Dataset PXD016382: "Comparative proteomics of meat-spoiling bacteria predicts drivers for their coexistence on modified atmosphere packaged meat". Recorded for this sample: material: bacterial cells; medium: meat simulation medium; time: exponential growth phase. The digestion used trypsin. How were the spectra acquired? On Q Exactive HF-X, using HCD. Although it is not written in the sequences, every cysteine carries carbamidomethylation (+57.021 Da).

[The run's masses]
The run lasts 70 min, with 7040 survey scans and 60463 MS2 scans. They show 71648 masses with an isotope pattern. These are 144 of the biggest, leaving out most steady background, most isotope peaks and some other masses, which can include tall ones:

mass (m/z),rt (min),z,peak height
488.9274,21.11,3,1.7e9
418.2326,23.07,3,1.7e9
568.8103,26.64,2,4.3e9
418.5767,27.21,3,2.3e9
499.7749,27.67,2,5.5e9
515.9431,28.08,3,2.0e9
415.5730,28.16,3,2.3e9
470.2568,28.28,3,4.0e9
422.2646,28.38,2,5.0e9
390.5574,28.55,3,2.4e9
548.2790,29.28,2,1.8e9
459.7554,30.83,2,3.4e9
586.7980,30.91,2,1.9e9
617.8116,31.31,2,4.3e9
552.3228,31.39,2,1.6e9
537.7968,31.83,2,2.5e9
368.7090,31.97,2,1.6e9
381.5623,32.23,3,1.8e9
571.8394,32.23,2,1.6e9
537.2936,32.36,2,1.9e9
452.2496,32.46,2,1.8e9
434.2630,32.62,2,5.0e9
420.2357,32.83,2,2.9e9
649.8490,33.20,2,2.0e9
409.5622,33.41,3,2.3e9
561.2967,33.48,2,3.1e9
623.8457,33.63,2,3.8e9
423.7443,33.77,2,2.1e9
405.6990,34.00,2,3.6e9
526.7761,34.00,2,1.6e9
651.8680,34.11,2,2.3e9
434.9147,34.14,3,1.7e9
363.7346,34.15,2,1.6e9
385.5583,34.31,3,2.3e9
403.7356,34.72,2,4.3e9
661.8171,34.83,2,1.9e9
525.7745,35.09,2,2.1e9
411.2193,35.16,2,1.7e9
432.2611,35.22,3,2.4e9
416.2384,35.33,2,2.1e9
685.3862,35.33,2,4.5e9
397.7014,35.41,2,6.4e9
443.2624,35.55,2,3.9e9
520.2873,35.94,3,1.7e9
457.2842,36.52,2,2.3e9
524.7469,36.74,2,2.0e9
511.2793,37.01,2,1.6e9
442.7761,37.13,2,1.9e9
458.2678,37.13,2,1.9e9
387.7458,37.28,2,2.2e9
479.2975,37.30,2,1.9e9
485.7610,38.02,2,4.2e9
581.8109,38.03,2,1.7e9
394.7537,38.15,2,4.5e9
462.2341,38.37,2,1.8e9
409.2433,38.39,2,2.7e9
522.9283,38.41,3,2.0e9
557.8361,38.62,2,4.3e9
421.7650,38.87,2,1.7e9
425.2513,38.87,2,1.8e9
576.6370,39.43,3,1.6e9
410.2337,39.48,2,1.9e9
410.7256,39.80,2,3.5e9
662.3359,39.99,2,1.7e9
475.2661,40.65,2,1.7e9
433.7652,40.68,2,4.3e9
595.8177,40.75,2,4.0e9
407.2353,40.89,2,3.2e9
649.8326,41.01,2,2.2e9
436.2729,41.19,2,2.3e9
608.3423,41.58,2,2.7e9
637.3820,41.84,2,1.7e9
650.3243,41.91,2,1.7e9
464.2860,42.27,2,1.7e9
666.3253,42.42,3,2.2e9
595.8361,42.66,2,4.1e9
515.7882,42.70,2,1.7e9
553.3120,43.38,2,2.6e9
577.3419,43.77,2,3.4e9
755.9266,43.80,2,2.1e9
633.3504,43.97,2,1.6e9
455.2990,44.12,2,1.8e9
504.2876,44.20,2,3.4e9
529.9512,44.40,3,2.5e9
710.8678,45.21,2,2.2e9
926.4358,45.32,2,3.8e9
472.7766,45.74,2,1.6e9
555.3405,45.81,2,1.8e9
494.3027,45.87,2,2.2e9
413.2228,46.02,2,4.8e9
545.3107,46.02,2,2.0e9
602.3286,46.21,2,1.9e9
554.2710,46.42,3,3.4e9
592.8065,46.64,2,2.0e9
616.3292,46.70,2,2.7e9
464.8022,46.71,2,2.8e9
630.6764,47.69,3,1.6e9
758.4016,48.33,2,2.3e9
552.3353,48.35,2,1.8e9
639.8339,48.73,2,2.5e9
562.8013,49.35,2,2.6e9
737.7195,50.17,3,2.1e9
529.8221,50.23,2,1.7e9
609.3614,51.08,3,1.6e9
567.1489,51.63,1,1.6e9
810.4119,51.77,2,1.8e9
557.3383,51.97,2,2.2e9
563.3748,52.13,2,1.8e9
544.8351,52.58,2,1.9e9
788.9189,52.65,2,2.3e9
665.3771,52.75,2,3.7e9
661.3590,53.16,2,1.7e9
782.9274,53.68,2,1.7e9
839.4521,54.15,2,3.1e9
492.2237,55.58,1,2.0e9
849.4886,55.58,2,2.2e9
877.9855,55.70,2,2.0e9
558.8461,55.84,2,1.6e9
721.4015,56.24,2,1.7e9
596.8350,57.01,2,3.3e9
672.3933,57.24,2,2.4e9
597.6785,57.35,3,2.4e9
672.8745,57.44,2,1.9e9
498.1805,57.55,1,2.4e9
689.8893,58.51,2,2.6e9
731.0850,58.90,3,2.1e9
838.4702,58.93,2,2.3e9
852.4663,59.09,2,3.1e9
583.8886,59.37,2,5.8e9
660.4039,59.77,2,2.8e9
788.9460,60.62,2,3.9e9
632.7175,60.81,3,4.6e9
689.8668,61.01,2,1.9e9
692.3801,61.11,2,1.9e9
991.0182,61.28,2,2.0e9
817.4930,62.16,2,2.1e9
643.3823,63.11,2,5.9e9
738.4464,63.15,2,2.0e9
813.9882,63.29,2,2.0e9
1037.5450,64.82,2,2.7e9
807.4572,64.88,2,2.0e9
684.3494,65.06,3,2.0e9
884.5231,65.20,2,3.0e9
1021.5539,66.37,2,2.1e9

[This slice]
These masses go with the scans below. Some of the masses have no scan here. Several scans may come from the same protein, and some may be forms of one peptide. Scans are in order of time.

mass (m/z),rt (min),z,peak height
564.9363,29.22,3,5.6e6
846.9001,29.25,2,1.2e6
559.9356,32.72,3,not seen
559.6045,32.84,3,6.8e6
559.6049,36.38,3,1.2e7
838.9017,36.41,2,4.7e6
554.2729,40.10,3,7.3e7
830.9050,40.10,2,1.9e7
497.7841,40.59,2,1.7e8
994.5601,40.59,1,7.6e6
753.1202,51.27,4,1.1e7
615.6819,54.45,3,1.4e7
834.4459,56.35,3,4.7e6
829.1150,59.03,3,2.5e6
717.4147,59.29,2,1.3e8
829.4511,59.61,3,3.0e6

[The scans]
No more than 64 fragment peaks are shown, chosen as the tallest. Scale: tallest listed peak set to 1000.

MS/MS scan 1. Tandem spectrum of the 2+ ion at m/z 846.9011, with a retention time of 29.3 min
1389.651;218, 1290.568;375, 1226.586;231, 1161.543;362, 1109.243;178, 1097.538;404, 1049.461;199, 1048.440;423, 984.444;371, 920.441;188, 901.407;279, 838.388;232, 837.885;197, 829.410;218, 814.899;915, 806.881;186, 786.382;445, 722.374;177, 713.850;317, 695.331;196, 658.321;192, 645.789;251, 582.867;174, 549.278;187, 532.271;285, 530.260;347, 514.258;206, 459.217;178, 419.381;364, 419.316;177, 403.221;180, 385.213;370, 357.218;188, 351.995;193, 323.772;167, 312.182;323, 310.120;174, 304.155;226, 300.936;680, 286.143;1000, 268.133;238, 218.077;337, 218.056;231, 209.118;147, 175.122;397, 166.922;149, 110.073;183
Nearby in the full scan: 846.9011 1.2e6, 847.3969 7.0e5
Top hit: TTTVEIM(ox)DQQAM(ox)HR
How sure: 99%
Other possibilities: n/a
Labelled peaks: imm H 110.07; y1 175.12; b3-H2O 286.14; b3 304.16; y2 312.18; b4-H2O 385.21; b4 403.22; y3 459.22; b5-H2O 514.26; y4 530.26; b5 532.27; y10 2+ 645.79; y5 658.32; y11 2+ 695.33; y6-CH4SO 722.37; y6 786.38; precursor-CH4SO 2+ 814.90; precursor-H2O 2+ 837.89; precursor-NH3 2+ 838.39; y7 901.41; y8-CH4SO 984.44; y8 1048.44; y9-CH4SO 1097.54; y9 1161.54; y10 1290.57; y11 1389.65

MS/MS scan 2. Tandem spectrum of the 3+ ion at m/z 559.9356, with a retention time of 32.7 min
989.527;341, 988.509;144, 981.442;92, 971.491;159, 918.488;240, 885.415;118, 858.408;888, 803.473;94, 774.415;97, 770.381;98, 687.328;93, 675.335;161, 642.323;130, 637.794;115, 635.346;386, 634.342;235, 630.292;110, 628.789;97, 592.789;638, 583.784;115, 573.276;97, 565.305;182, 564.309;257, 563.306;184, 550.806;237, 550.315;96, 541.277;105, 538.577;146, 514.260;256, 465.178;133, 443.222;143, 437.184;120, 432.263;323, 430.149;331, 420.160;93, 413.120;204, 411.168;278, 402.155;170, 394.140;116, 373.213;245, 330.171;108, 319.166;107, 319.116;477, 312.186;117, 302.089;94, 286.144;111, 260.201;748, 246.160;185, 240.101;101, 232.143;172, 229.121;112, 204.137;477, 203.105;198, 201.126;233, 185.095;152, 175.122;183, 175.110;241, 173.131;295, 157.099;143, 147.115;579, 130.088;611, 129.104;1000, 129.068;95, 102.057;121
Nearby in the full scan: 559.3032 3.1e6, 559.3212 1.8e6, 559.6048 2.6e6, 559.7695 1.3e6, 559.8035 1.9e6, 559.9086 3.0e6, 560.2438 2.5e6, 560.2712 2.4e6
Top hit: TTTVEIM(ox)DQQAMHR via the M+1 peak
How sure: 90%
Other possibilities: n/a
Labelled peaks: imm E 102.06; a2 175.11; y1 175.12; b2-H2O 185.10; b2 203.11; b3-H2O 286.14; y2 312.19; y3 443.22; y4 514.26; y9 2+ 573.28; y10-H2O 2+ 628.79; y10 2+ 637.79; y5 642.32; y11 2+ 687.33; y6 770.38; y7 885.42

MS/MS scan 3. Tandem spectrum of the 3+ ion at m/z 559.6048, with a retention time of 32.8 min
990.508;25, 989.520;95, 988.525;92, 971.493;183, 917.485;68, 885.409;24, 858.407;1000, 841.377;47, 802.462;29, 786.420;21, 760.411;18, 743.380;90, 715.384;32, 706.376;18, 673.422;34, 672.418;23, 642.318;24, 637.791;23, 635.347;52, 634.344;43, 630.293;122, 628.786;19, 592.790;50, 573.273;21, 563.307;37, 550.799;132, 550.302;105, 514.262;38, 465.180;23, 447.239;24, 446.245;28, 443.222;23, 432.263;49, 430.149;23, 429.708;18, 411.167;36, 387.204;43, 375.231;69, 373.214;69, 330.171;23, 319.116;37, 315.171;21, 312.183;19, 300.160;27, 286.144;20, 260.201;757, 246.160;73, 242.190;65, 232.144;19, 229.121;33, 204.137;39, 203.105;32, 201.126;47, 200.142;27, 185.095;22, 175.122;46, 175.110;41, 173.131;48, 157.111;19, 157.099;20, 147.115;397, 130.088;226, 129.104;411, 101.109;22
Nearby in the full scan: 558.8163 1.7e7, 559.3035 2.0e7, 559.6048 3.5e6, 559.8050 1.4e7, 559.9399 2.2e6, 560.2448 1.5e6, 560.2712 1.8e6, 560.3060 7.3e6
Relative to scan 1, the neutral mass is about 16.00 Da lighter. Recurring here: scan 1's y1 and y2. Shifted by that mass, divided by the ion's charge: that scan's y3 to 443.22, y4 to 514.26, y5 to 642.32, y7 to 885.41, y10 2+ to 637.79.
Top hit: TTTVEIM(ox)DQQAMHR
How sure: 90%
Other possibilities: n/a
Labelled peaks: y1-H2O 157.11; a2 175.11; y1 175.12; b2-H2O 185.10; b2 203.11; b3-H2O 286.14; y2 312.18; y3 443.22; y4 514.26; y9 2+ 573.27; y10-H2O 2+ 628.79; y10 2+ 637.79; y5 642.32; y7 885.41

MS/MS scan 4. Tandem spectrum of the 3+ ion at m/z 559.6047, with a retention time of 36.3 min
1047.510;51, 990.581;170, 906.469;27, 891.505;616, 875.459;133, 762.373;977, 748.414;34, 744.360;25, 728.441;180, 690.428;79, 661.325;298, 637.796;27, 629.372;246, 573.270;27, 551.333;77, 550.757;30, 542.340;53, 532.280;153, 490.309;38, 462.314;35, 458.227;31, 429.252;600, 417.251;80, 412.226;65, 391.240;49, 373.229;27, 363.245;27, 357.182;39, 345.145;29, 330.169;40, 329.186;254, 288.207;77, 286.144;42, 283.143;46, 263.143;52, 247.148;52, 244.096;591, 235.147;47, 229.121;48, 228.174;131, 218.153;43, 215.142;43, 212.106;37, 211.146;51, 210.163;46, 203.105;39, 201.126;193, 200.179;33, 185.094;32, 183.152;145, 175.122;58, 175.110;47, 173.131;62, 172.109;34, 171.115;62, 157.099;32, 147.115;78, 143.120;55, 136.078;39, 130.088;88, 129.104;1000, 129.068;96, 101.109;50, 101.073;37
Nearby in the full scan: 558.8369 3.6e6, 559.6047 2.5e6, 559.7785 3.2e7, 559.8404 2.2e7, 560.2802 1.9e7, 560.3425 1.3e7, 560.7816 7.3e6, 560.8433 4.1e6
The same precursor as scan 3, but 4 min later. The peaks in common include that scan's b2, y1, y9 2+ and y10 2+.
Top hit: TTTVEIM(ox)DQQAMHR
How sure: 60%
Other possibilities: TTTVEIMDQQAM(ox)HR, 30%
Labelled peaks, assuming the first: a2 175.11; y1 175.12; b2-H2O 185.09; b2 203.11; b3-H2O 286.14; y9 2+ 573.27; y10 2+ 637.80

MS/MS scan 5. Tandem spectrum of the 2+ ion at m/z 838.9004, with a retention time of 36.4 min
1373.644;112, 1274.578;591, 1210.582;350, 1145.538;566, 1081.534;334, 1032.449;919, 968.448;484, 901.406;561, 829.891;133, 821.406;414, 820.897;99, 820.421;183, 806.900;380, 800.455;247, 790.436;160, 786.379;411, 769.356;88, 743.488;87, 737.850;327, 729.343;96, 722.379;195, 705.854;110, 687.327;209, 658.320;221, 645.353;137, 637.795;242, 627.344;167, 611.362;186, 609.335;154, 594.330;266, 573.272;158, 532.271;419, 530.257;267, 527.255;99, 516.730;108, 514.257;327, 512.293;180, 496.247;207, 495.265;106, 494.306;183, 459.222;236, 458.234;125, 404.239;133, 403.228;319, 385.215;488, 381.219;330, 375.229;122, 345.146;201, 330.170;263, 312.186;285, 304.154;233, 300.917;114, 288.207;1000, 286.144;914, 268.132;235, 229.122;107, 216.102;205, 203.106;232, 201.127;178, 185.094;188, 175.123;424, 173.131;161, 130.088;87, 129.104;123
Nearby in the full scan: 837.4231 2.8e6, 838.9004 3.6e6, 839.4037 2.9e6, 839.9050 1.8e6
The same neutral mass as scan 3, in a different charge state, but 4 min later. A modification may sit on another residue here, which would move the fragments between the two sites. Shared peaks include that scan's b2, y1, y2, y9 2+ and y10 2+.
Top hit: TTTVEIMDQQAM(ox)HR
How sure: 99%
Other possibilities: n/a
Labelled peaks: internal-TV-CO 173.13; y1 175.12; b2-H2O 185.09; internal-TV 201.13; b2 203.11; internal-VE 229.12; b3-H2O 286.14; b3 304.15; y2 312.19; internal-TVE 330.17; a4 375.23; b4-H2O 385.22; b4 403.23; y3 459.22; b5-H2O 514.26; y8 2+ 516.73; y4 530.26; b5 532.27; y9 2+ 573.27; b6-H2O 627.34; y10 2+ 637.80; b6 645.35; y5 658.32; y11 2+ 687.33; y12-CH4SO 2+ 705.85; y6-CH4SO 722.38; y12-NH3 2+ 729.34; y12 2+ 737.85; y6-NH3 769.36; y6 786.38; precursor-CH4SO 2+ 806.90; precursor-H2O 2+ 829.89; y7 901.41; y8-CH4SO 968.45; y8 1032.45; y9-CH4SO 1081.53; y9 1145.54; y10-CH4SO 1210.58; y10 1274.58; y11 1373.64

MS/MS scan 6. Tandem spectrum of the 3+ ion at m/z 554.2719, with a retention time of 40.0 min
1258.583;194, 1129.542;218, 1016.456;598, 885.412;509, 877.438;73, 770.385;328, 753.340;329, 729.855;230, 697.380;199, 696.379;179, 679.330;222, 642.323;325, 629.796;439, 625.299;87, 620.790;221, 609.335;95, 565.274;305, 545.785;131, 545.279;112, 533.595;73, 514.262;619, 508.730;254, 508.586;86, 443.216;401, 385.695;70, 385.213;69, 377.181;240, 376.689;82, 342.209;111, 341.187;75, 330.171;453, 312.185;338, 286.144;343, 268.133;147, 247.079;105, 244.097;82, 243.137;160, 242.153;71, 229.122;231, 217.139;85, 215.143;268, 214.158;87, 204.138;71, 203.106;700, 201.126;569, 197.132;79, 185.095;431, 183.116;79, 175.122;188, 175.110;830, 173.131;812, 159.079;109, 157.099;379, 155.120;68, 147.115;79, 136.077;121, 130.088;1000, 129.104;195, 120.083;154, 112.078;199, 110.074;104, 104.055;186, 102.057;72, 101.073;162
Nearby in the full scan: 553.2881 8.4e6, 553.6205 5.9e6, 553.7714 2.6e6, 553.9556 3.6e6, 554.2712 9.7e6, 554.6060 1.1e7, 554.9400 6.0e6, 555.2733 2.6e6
Against scan 5, this peptide measures about 15.99 Da lighter. Recurring here: that scan's b2, y1 and y2. Moved by the same mass: that scan's y4 to 514.26, y5 to 642.32, y6 to 770.39, y7 to 885.41, y8 to 1016.46.
Top hit: TTTVEIMDQQAMHR
How sure: 99%
Other possibilities: n/a
Labelled peaks: imm Q 101.07; imm E 102.06; imm M 104.06; imm H 110.07; internal-TV-CO 173.13; a2 175.11; y1 175.12; internal-TV-H2O 183.12; b2-H2O 185.10; internal-TV 201.13; b2 203.11; internal-EI-CO 215.14; internal-VE 229.12; internal-EI 243.14; internal-DQ 244.10; internal-MD 247.08; b3-H2O 286.14; y2 312.19; internal-TVE 330.17; internal-VEI 342.21; y6-NH3 2+ 377.18; b4-H2O 385.21; y6 2+ 385.70; y8 2+ 508.73; y4 514.26; y9 2+ 565.27; y10-H2O 2+ 620.79; y5-NH3 625.30; y10 2+ 629.80; y5 642.32; y11 2+ 679.33; y12 2+ 729.86; y6 770.39; y7 885.41; y8 1016.46; y9 1129.54; y10 1258.58

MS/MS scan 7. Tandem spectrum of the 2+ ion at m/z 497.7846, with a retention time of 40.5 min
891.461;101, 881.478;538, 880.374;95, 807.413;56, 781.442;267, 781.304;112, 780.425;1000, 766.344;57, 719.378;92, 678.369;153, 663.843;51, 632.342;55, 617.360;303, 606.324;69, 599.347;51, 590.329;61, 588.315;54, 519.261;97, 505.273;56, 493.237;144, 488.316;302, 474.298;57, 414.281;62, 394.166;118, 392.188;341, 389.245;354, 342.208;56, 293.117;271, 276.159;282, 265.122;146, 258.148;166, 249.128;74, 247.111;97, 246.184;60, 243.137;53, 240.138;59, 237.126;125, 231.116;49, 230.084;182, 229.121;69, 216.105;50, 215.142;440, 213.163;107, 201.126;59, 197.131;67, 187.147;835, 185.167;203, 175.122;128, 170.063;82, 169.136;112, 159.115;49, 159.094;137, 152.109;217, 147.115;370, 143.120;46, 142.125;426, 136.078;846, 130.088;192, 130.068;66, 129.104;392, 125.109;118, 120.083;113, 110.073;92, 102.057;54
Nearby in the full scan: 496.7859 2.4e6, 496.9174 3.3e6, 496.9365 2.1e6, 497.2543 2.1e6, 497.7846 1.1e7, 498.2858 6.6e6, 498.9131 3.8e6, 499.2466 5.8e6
Top hit: LTYEVIEK
How sure: 99%
Other possibilities: n/a
Labelled peaks: imm E 102.06; y1-H2O 129.10; y1-NH3 130.09; imm Y 136.08; y1 147.12; internal-VI-CO 185.17; a2 187.15; b2-H2O 197.13; internal-EV-CO 201.13; internal-VI 213.16; b2 215.14; internal-EV 229.12; internal-TY-CO 237.13; internal-IE 243.14; internal-TY-H2O 247.11; y2-H2O 258.15; internal-TY 265.12; y2 276.16; internal-YE 293.12; internal-EVI 342.21; y3 389.25; internal-YEV 392.19; internal-TYE 394.17; y4 488.32; internal-TYEV 493.24; internal-YEVI 505.27; b5-H2O 588.32; y5-H2O 599.35; b5 606.32; y5 617.36; y6 780.43; y7 881.48

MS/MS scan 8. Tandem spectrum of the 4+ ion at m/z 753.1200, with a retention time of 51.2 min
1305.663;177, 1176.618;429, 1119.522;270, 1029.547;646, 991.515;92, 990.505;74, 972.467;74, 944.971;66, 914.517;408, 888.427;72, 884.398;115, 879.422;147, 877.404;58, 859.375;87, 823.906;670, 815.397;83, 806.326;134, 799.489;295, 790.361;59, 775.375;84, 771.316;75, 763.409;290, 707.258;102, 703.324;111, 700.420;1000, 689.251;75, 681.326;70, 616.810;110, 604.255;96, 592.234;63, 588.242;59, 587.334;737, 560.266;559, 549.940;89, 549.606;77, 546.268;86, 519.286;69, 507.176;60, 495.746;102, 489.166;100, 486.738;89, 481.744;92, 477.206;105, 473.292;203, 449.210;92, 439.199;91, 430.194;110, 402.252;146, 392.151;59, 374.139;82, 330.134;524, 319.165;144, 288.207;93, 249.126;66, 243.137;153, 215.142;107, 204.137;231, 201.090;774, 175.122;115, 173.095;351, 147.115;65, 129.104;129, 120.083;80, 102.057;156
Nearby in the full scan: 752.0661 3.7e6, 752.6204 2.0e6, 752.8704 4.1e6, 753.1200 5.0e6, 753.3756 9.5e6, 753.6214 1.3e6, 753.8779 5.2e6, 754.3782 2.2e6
Top hit: DDVHHVSSLEIEPSYNGHDIPFSIDGK via the M+2 peak
How sure: 99%
Other possibilities: n/a
Labelled peaks: imm E 102.06; imm F 120.08; y1-H2O 129.10; y1 147.12; y2 204.14; y3 319.17; b3 330.13; b8-H2O 2+ 430.19; b8 2+ 439.20; internal-EPSY 477.21; b9-H2O 2+ 486.74; b9 2+ 495.75; y5 519.29; y15 3+ 549.61; y15 3+ 13C 549.94; b10 2+ 560.27; b5 604.26; b11 2+ 616.81; b12 2+ 681.33; b6 703.32; y7 763.41; y14 2+ 775.38; b7 790.36; y15-NH3 2+ 815.40; y15 2+ 823.91; b8-H2O 859.38; y16-H2O 2+ 879.42; y16 2+ 888.43; y17 2+ 944.97; b9-H2O 972.47; y9 991.52; b10 1119.52

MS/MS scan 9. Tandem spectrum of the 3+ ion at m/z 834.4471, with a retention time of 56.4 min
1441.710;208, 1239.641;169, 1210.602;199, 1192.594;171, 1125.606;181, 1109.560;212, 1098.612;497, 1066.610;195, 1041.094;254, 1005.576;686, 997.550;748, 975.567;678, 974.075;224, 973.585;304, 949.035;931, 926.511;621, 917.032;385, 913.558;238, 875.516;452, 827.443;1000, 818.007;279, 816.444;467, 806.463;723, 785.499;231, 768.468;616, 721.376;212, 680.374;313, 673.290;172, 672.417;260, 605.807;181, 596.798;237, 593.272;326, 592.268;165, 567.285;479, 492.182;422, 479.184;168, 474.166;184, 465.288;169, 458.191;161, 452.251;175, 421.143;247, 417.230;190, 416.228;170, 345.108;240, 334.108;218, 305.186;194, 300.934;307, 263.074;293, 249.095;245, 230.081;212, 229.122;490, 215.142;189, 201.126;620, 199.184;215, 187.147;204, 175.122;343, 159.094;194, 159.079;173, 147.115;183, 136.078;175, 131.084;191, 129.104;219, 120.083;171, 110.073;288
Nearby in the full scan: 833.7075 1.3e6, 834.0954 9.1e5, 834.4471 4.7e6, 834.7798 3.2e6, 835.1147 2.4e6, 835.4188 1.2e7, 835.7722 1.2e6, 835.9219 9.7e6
Top hit: SAM(ox)DAIM(ox)DVGRPAQIQLAVLVDR
How sure: 99%
Other possibilities: n/a
Labelled peaks: a2 131.08; b2 159.08; y1 175.12; b4 421.14; b5 492.18; y6 672.42; y14 2+ 768.47; y7 785.50; y15 2+ 818.01; y16 2+ 875.52; y8 913.56; y17-CH4SO 2+ 917.03; y17 2+ 949.04; y18 2+ 1005.58; y19 2+ 1041.09; y20-CH4SO 2+ 1066.61; y20 2+ 1098.61
Probably mixed in: DLSDNQAVFIDFSAK/2 at m/z 835.42, with y1 147.12; b2 229.12; y3 305.19; y5 567.29; b6 673.29; y6 680.37; y7 827.44; y8 926.51; y9 997.55; y10 1125.61; y13 1441.71

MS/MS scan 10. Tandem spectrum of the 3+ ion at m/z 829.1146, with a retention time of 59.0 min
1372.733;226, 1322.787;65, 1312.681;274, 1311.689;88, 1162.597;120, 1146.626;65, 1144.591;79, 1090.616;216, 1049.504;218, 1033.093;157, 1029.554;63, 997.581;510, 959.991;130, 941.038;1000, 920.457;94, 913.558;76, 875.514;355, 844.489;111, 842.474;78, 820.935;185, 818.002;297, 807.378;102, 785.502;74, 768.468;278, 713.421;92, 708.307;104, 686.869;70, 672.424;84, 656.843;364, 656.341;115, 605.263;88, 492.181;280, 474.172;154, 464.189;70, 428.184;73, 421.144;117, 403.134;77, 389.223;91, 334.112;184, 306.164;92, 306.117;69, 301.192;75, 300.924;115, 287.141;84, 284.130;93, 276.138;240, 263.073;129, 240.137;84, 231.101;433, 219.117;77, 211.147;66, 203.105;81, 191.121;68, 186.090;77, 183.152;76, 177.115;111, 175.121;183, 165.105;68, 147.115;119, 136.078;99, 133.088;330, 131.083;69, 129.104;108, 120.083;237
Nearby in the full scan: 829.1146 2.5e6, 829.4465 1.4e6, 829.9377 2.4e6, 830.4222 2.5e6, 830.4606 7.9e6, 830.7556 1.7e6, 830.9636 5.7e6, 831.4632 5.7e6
Against scan 9, the neutral mass is about 16.00 Da lighter. The peaks in common include scan 9's b5, y1, y6, y7, y8, y14 2+, y15 2+ and y16 2+. Moved by the same mass, divided by the ion's charge: scan 9's y17 2+ to 941.04, y18 2+ to 997.58, y19 2+ to 1033.09, y20 2+ to 1090.62.
Top hit: SAM(ox)DAIMDVGRPAQIQLAVLVDR
How sure: 99%
Other possibilities: n/a
Labelled peaks: a2 131.08; y1 175.12; internal-M(ox)D 263.07; y5 2+ 301.19; b3 306.12; internal-AM(ox)D 334.11; y3 389.22; b4-H2O 403.13; b4 421.14; b5-CH4SO 428.18; a5 464.19; b5-H2O 474.17; b5 492.18; b6 605.26; y6 672.42; y14 2+ 768.47; y7 785.50; y15 2+ 818.00; y16 2+ 875.51; y8 913.56; y17 2+ 941.04; y18 2+ 997.58; y19 2+ 1033.09; y20 2+ 1090.62; y12 1322.79

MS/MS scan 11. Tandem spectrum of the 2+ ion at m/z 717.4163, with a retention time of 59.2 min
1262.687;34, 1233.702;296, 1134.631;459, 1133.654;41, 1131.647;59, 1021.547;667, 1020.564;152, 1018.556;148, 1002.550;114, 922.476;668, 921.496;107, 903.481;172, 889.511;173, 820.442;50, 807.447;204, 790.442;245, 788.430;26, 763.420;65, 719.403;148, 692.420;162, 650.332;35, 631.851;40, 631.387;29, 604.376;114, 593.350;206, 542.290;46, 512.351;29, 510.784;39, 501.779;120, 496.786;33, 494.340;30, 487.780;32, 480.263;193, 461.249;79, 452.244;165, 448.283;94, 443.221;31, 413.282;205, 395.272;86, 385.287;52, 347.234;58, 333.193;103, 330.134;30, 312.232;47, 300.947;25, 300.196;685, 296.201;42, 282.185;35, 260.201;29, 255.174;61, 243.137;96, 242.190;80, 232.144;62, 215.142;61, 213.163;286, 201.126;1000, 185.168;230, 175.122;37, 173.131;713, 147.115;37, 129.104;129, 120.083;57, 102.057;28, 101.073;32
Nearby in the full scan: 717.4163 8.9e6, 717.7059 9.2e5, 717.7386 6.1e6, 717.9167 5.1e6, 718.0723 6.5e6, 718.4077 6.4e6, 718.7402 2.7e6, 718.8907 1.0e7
Top hit: TVVLVDDVLFTGR
How sure: 99%
Other possibilities: n/a
Labelled peaks: imm F 120.08; a2 173.13; y1 175.12; internal-VL-CO 185.17; b2 201.13; internal-VL 213.16; y2 232.14; b3-H2O 282.19; b3 300.20; internal-VVL 312.23; internal-VDD 330.13; y3 333.19; a4 385.29; b4-H2O 395.27; b4 413.28; internal-LVDD 443.22; y4 480.26; b5-H2O 494.34; b5 512.35; y5 593.35; y6 692.42; y7 807.45; y8 922.48; y9 1021.55; y10 1134.63; y11 1233.70

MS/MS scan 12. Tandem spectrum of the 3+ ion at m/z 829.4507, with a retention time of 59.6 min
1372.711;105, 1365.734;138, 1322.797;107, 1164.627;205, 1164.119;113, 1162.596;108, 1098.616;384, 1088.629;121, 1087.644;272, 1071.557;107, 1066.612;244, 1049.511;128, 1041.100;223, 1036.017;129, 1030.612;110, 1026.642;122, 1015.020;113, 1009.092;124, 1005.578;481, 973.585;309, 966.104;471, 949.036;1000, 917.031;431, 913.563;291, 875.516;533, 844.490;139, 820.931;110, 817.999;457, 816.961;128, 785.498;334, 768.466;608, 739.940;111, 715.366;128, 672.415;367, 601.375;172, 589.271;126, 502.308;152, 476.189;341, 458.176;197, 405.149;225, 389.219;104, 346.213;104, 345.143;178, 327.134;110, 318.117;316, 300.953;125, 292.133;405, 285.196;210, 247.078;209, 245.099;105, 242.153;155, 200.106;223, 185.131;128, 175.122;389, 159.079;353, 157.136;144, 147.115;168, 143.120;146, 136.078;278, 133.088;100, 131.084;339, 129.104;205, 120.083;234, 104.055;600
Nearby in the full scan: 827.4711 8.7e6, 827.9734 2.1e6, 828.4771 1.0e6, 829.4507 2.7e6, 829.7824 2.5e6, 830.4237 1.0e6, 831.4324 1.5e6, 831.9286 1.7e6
Top hit: SAMDAIM(ox)DVGRPAQIQLAVLVDR via the M+1 peak
How sure: 99%
Other possibilities: n/a
Labelled peaks: imm M 104.06; a2 131.08; internal-AI-CO 157.14; b2 159.08; y1 175.12; internal-AI 185.13; internal-AQ 200.11; internal-QI 242.15; internal-MD 247.08; internal-AMD 318.12; y3 389.22; b4 405.15; b5-H2O 458.18; b5 476.19; y4 502.31; b6 589.27; y5 601.38; y6 672.42; y14 2+ 768.47; y7 785.50; y15 2+ 818.00; y16 2+ 875.52; y8 913.56; y17-CH4SO 2+ 917.03; y17 2+ 949.04; y18 2+ 1005.58; y19-CH4SO 2+ 1009.09; y9 1026.64; y19 2+ 1041.10; y20-CH4SO 2+ 1066.61; y20 2+ 1098.62; y21 2+ 1164.12; y21 2+ 13C 1164.63; y12 1322.80

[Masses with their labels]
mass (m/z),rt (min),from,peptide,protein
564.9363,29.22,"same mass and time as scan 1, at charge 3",TTTVEIM(ox)DQQAM(ox)HR,pyrR
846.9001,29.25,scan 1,TTTVEIM(ox)DQQAM(ox)HR,pyrR
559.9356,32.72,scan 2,TTTVEIM(ox)DQQAMHR via the M+1 peak,pyrR
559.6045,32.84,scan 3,TTTVEIM(ox)DQQAMHR,pyrR
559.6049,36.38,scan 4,TTTVEIM(ox)DQQAMHR (site uncertain),pyrR
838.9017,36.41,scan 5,TTTVEIMDQQAM(ox)HR,pyrR
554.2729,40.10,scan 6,TTTVEIMDQQAMHR,pyrR
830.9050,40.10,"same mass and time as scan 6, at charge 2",TTTVEIMDQQAMHR,pyrR
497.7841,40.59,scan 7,LTYEVIEK,pyrR
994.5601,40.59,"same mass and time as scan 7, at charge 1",LTYEVIEK,pyrR
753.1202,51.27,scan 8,DDVHHVSSLEIEPSYNGHDIPFSIDGK via the M+2 peak,pyrR
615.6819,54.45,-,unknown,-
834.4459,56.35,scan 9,SAM(ox)DAIM(ox)DVGRPAQIQLAVLVDR,pyrR
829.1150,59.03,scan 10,SAM(ox)DAIMDVGRPAQIQLAVLVDR,pyrR
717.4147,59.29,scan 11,TVVLVDDVLFTGR,pyrR
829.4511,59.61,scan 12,SAMDAIM(ox)DVGRPAQIQLAVLVDR via the M+1 peak,pyrR

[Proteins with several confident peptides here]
- Scans 1, 2, 3, 4, 5, 6, 7, 8, 9, 10, 11 and 12: 5 peptides of Bifunctional protein PyrR (pyrR, A0A1D2KVV7). These scans cover residues 2-15, 20-27, 74-113 and 117-139 of its 184 residues.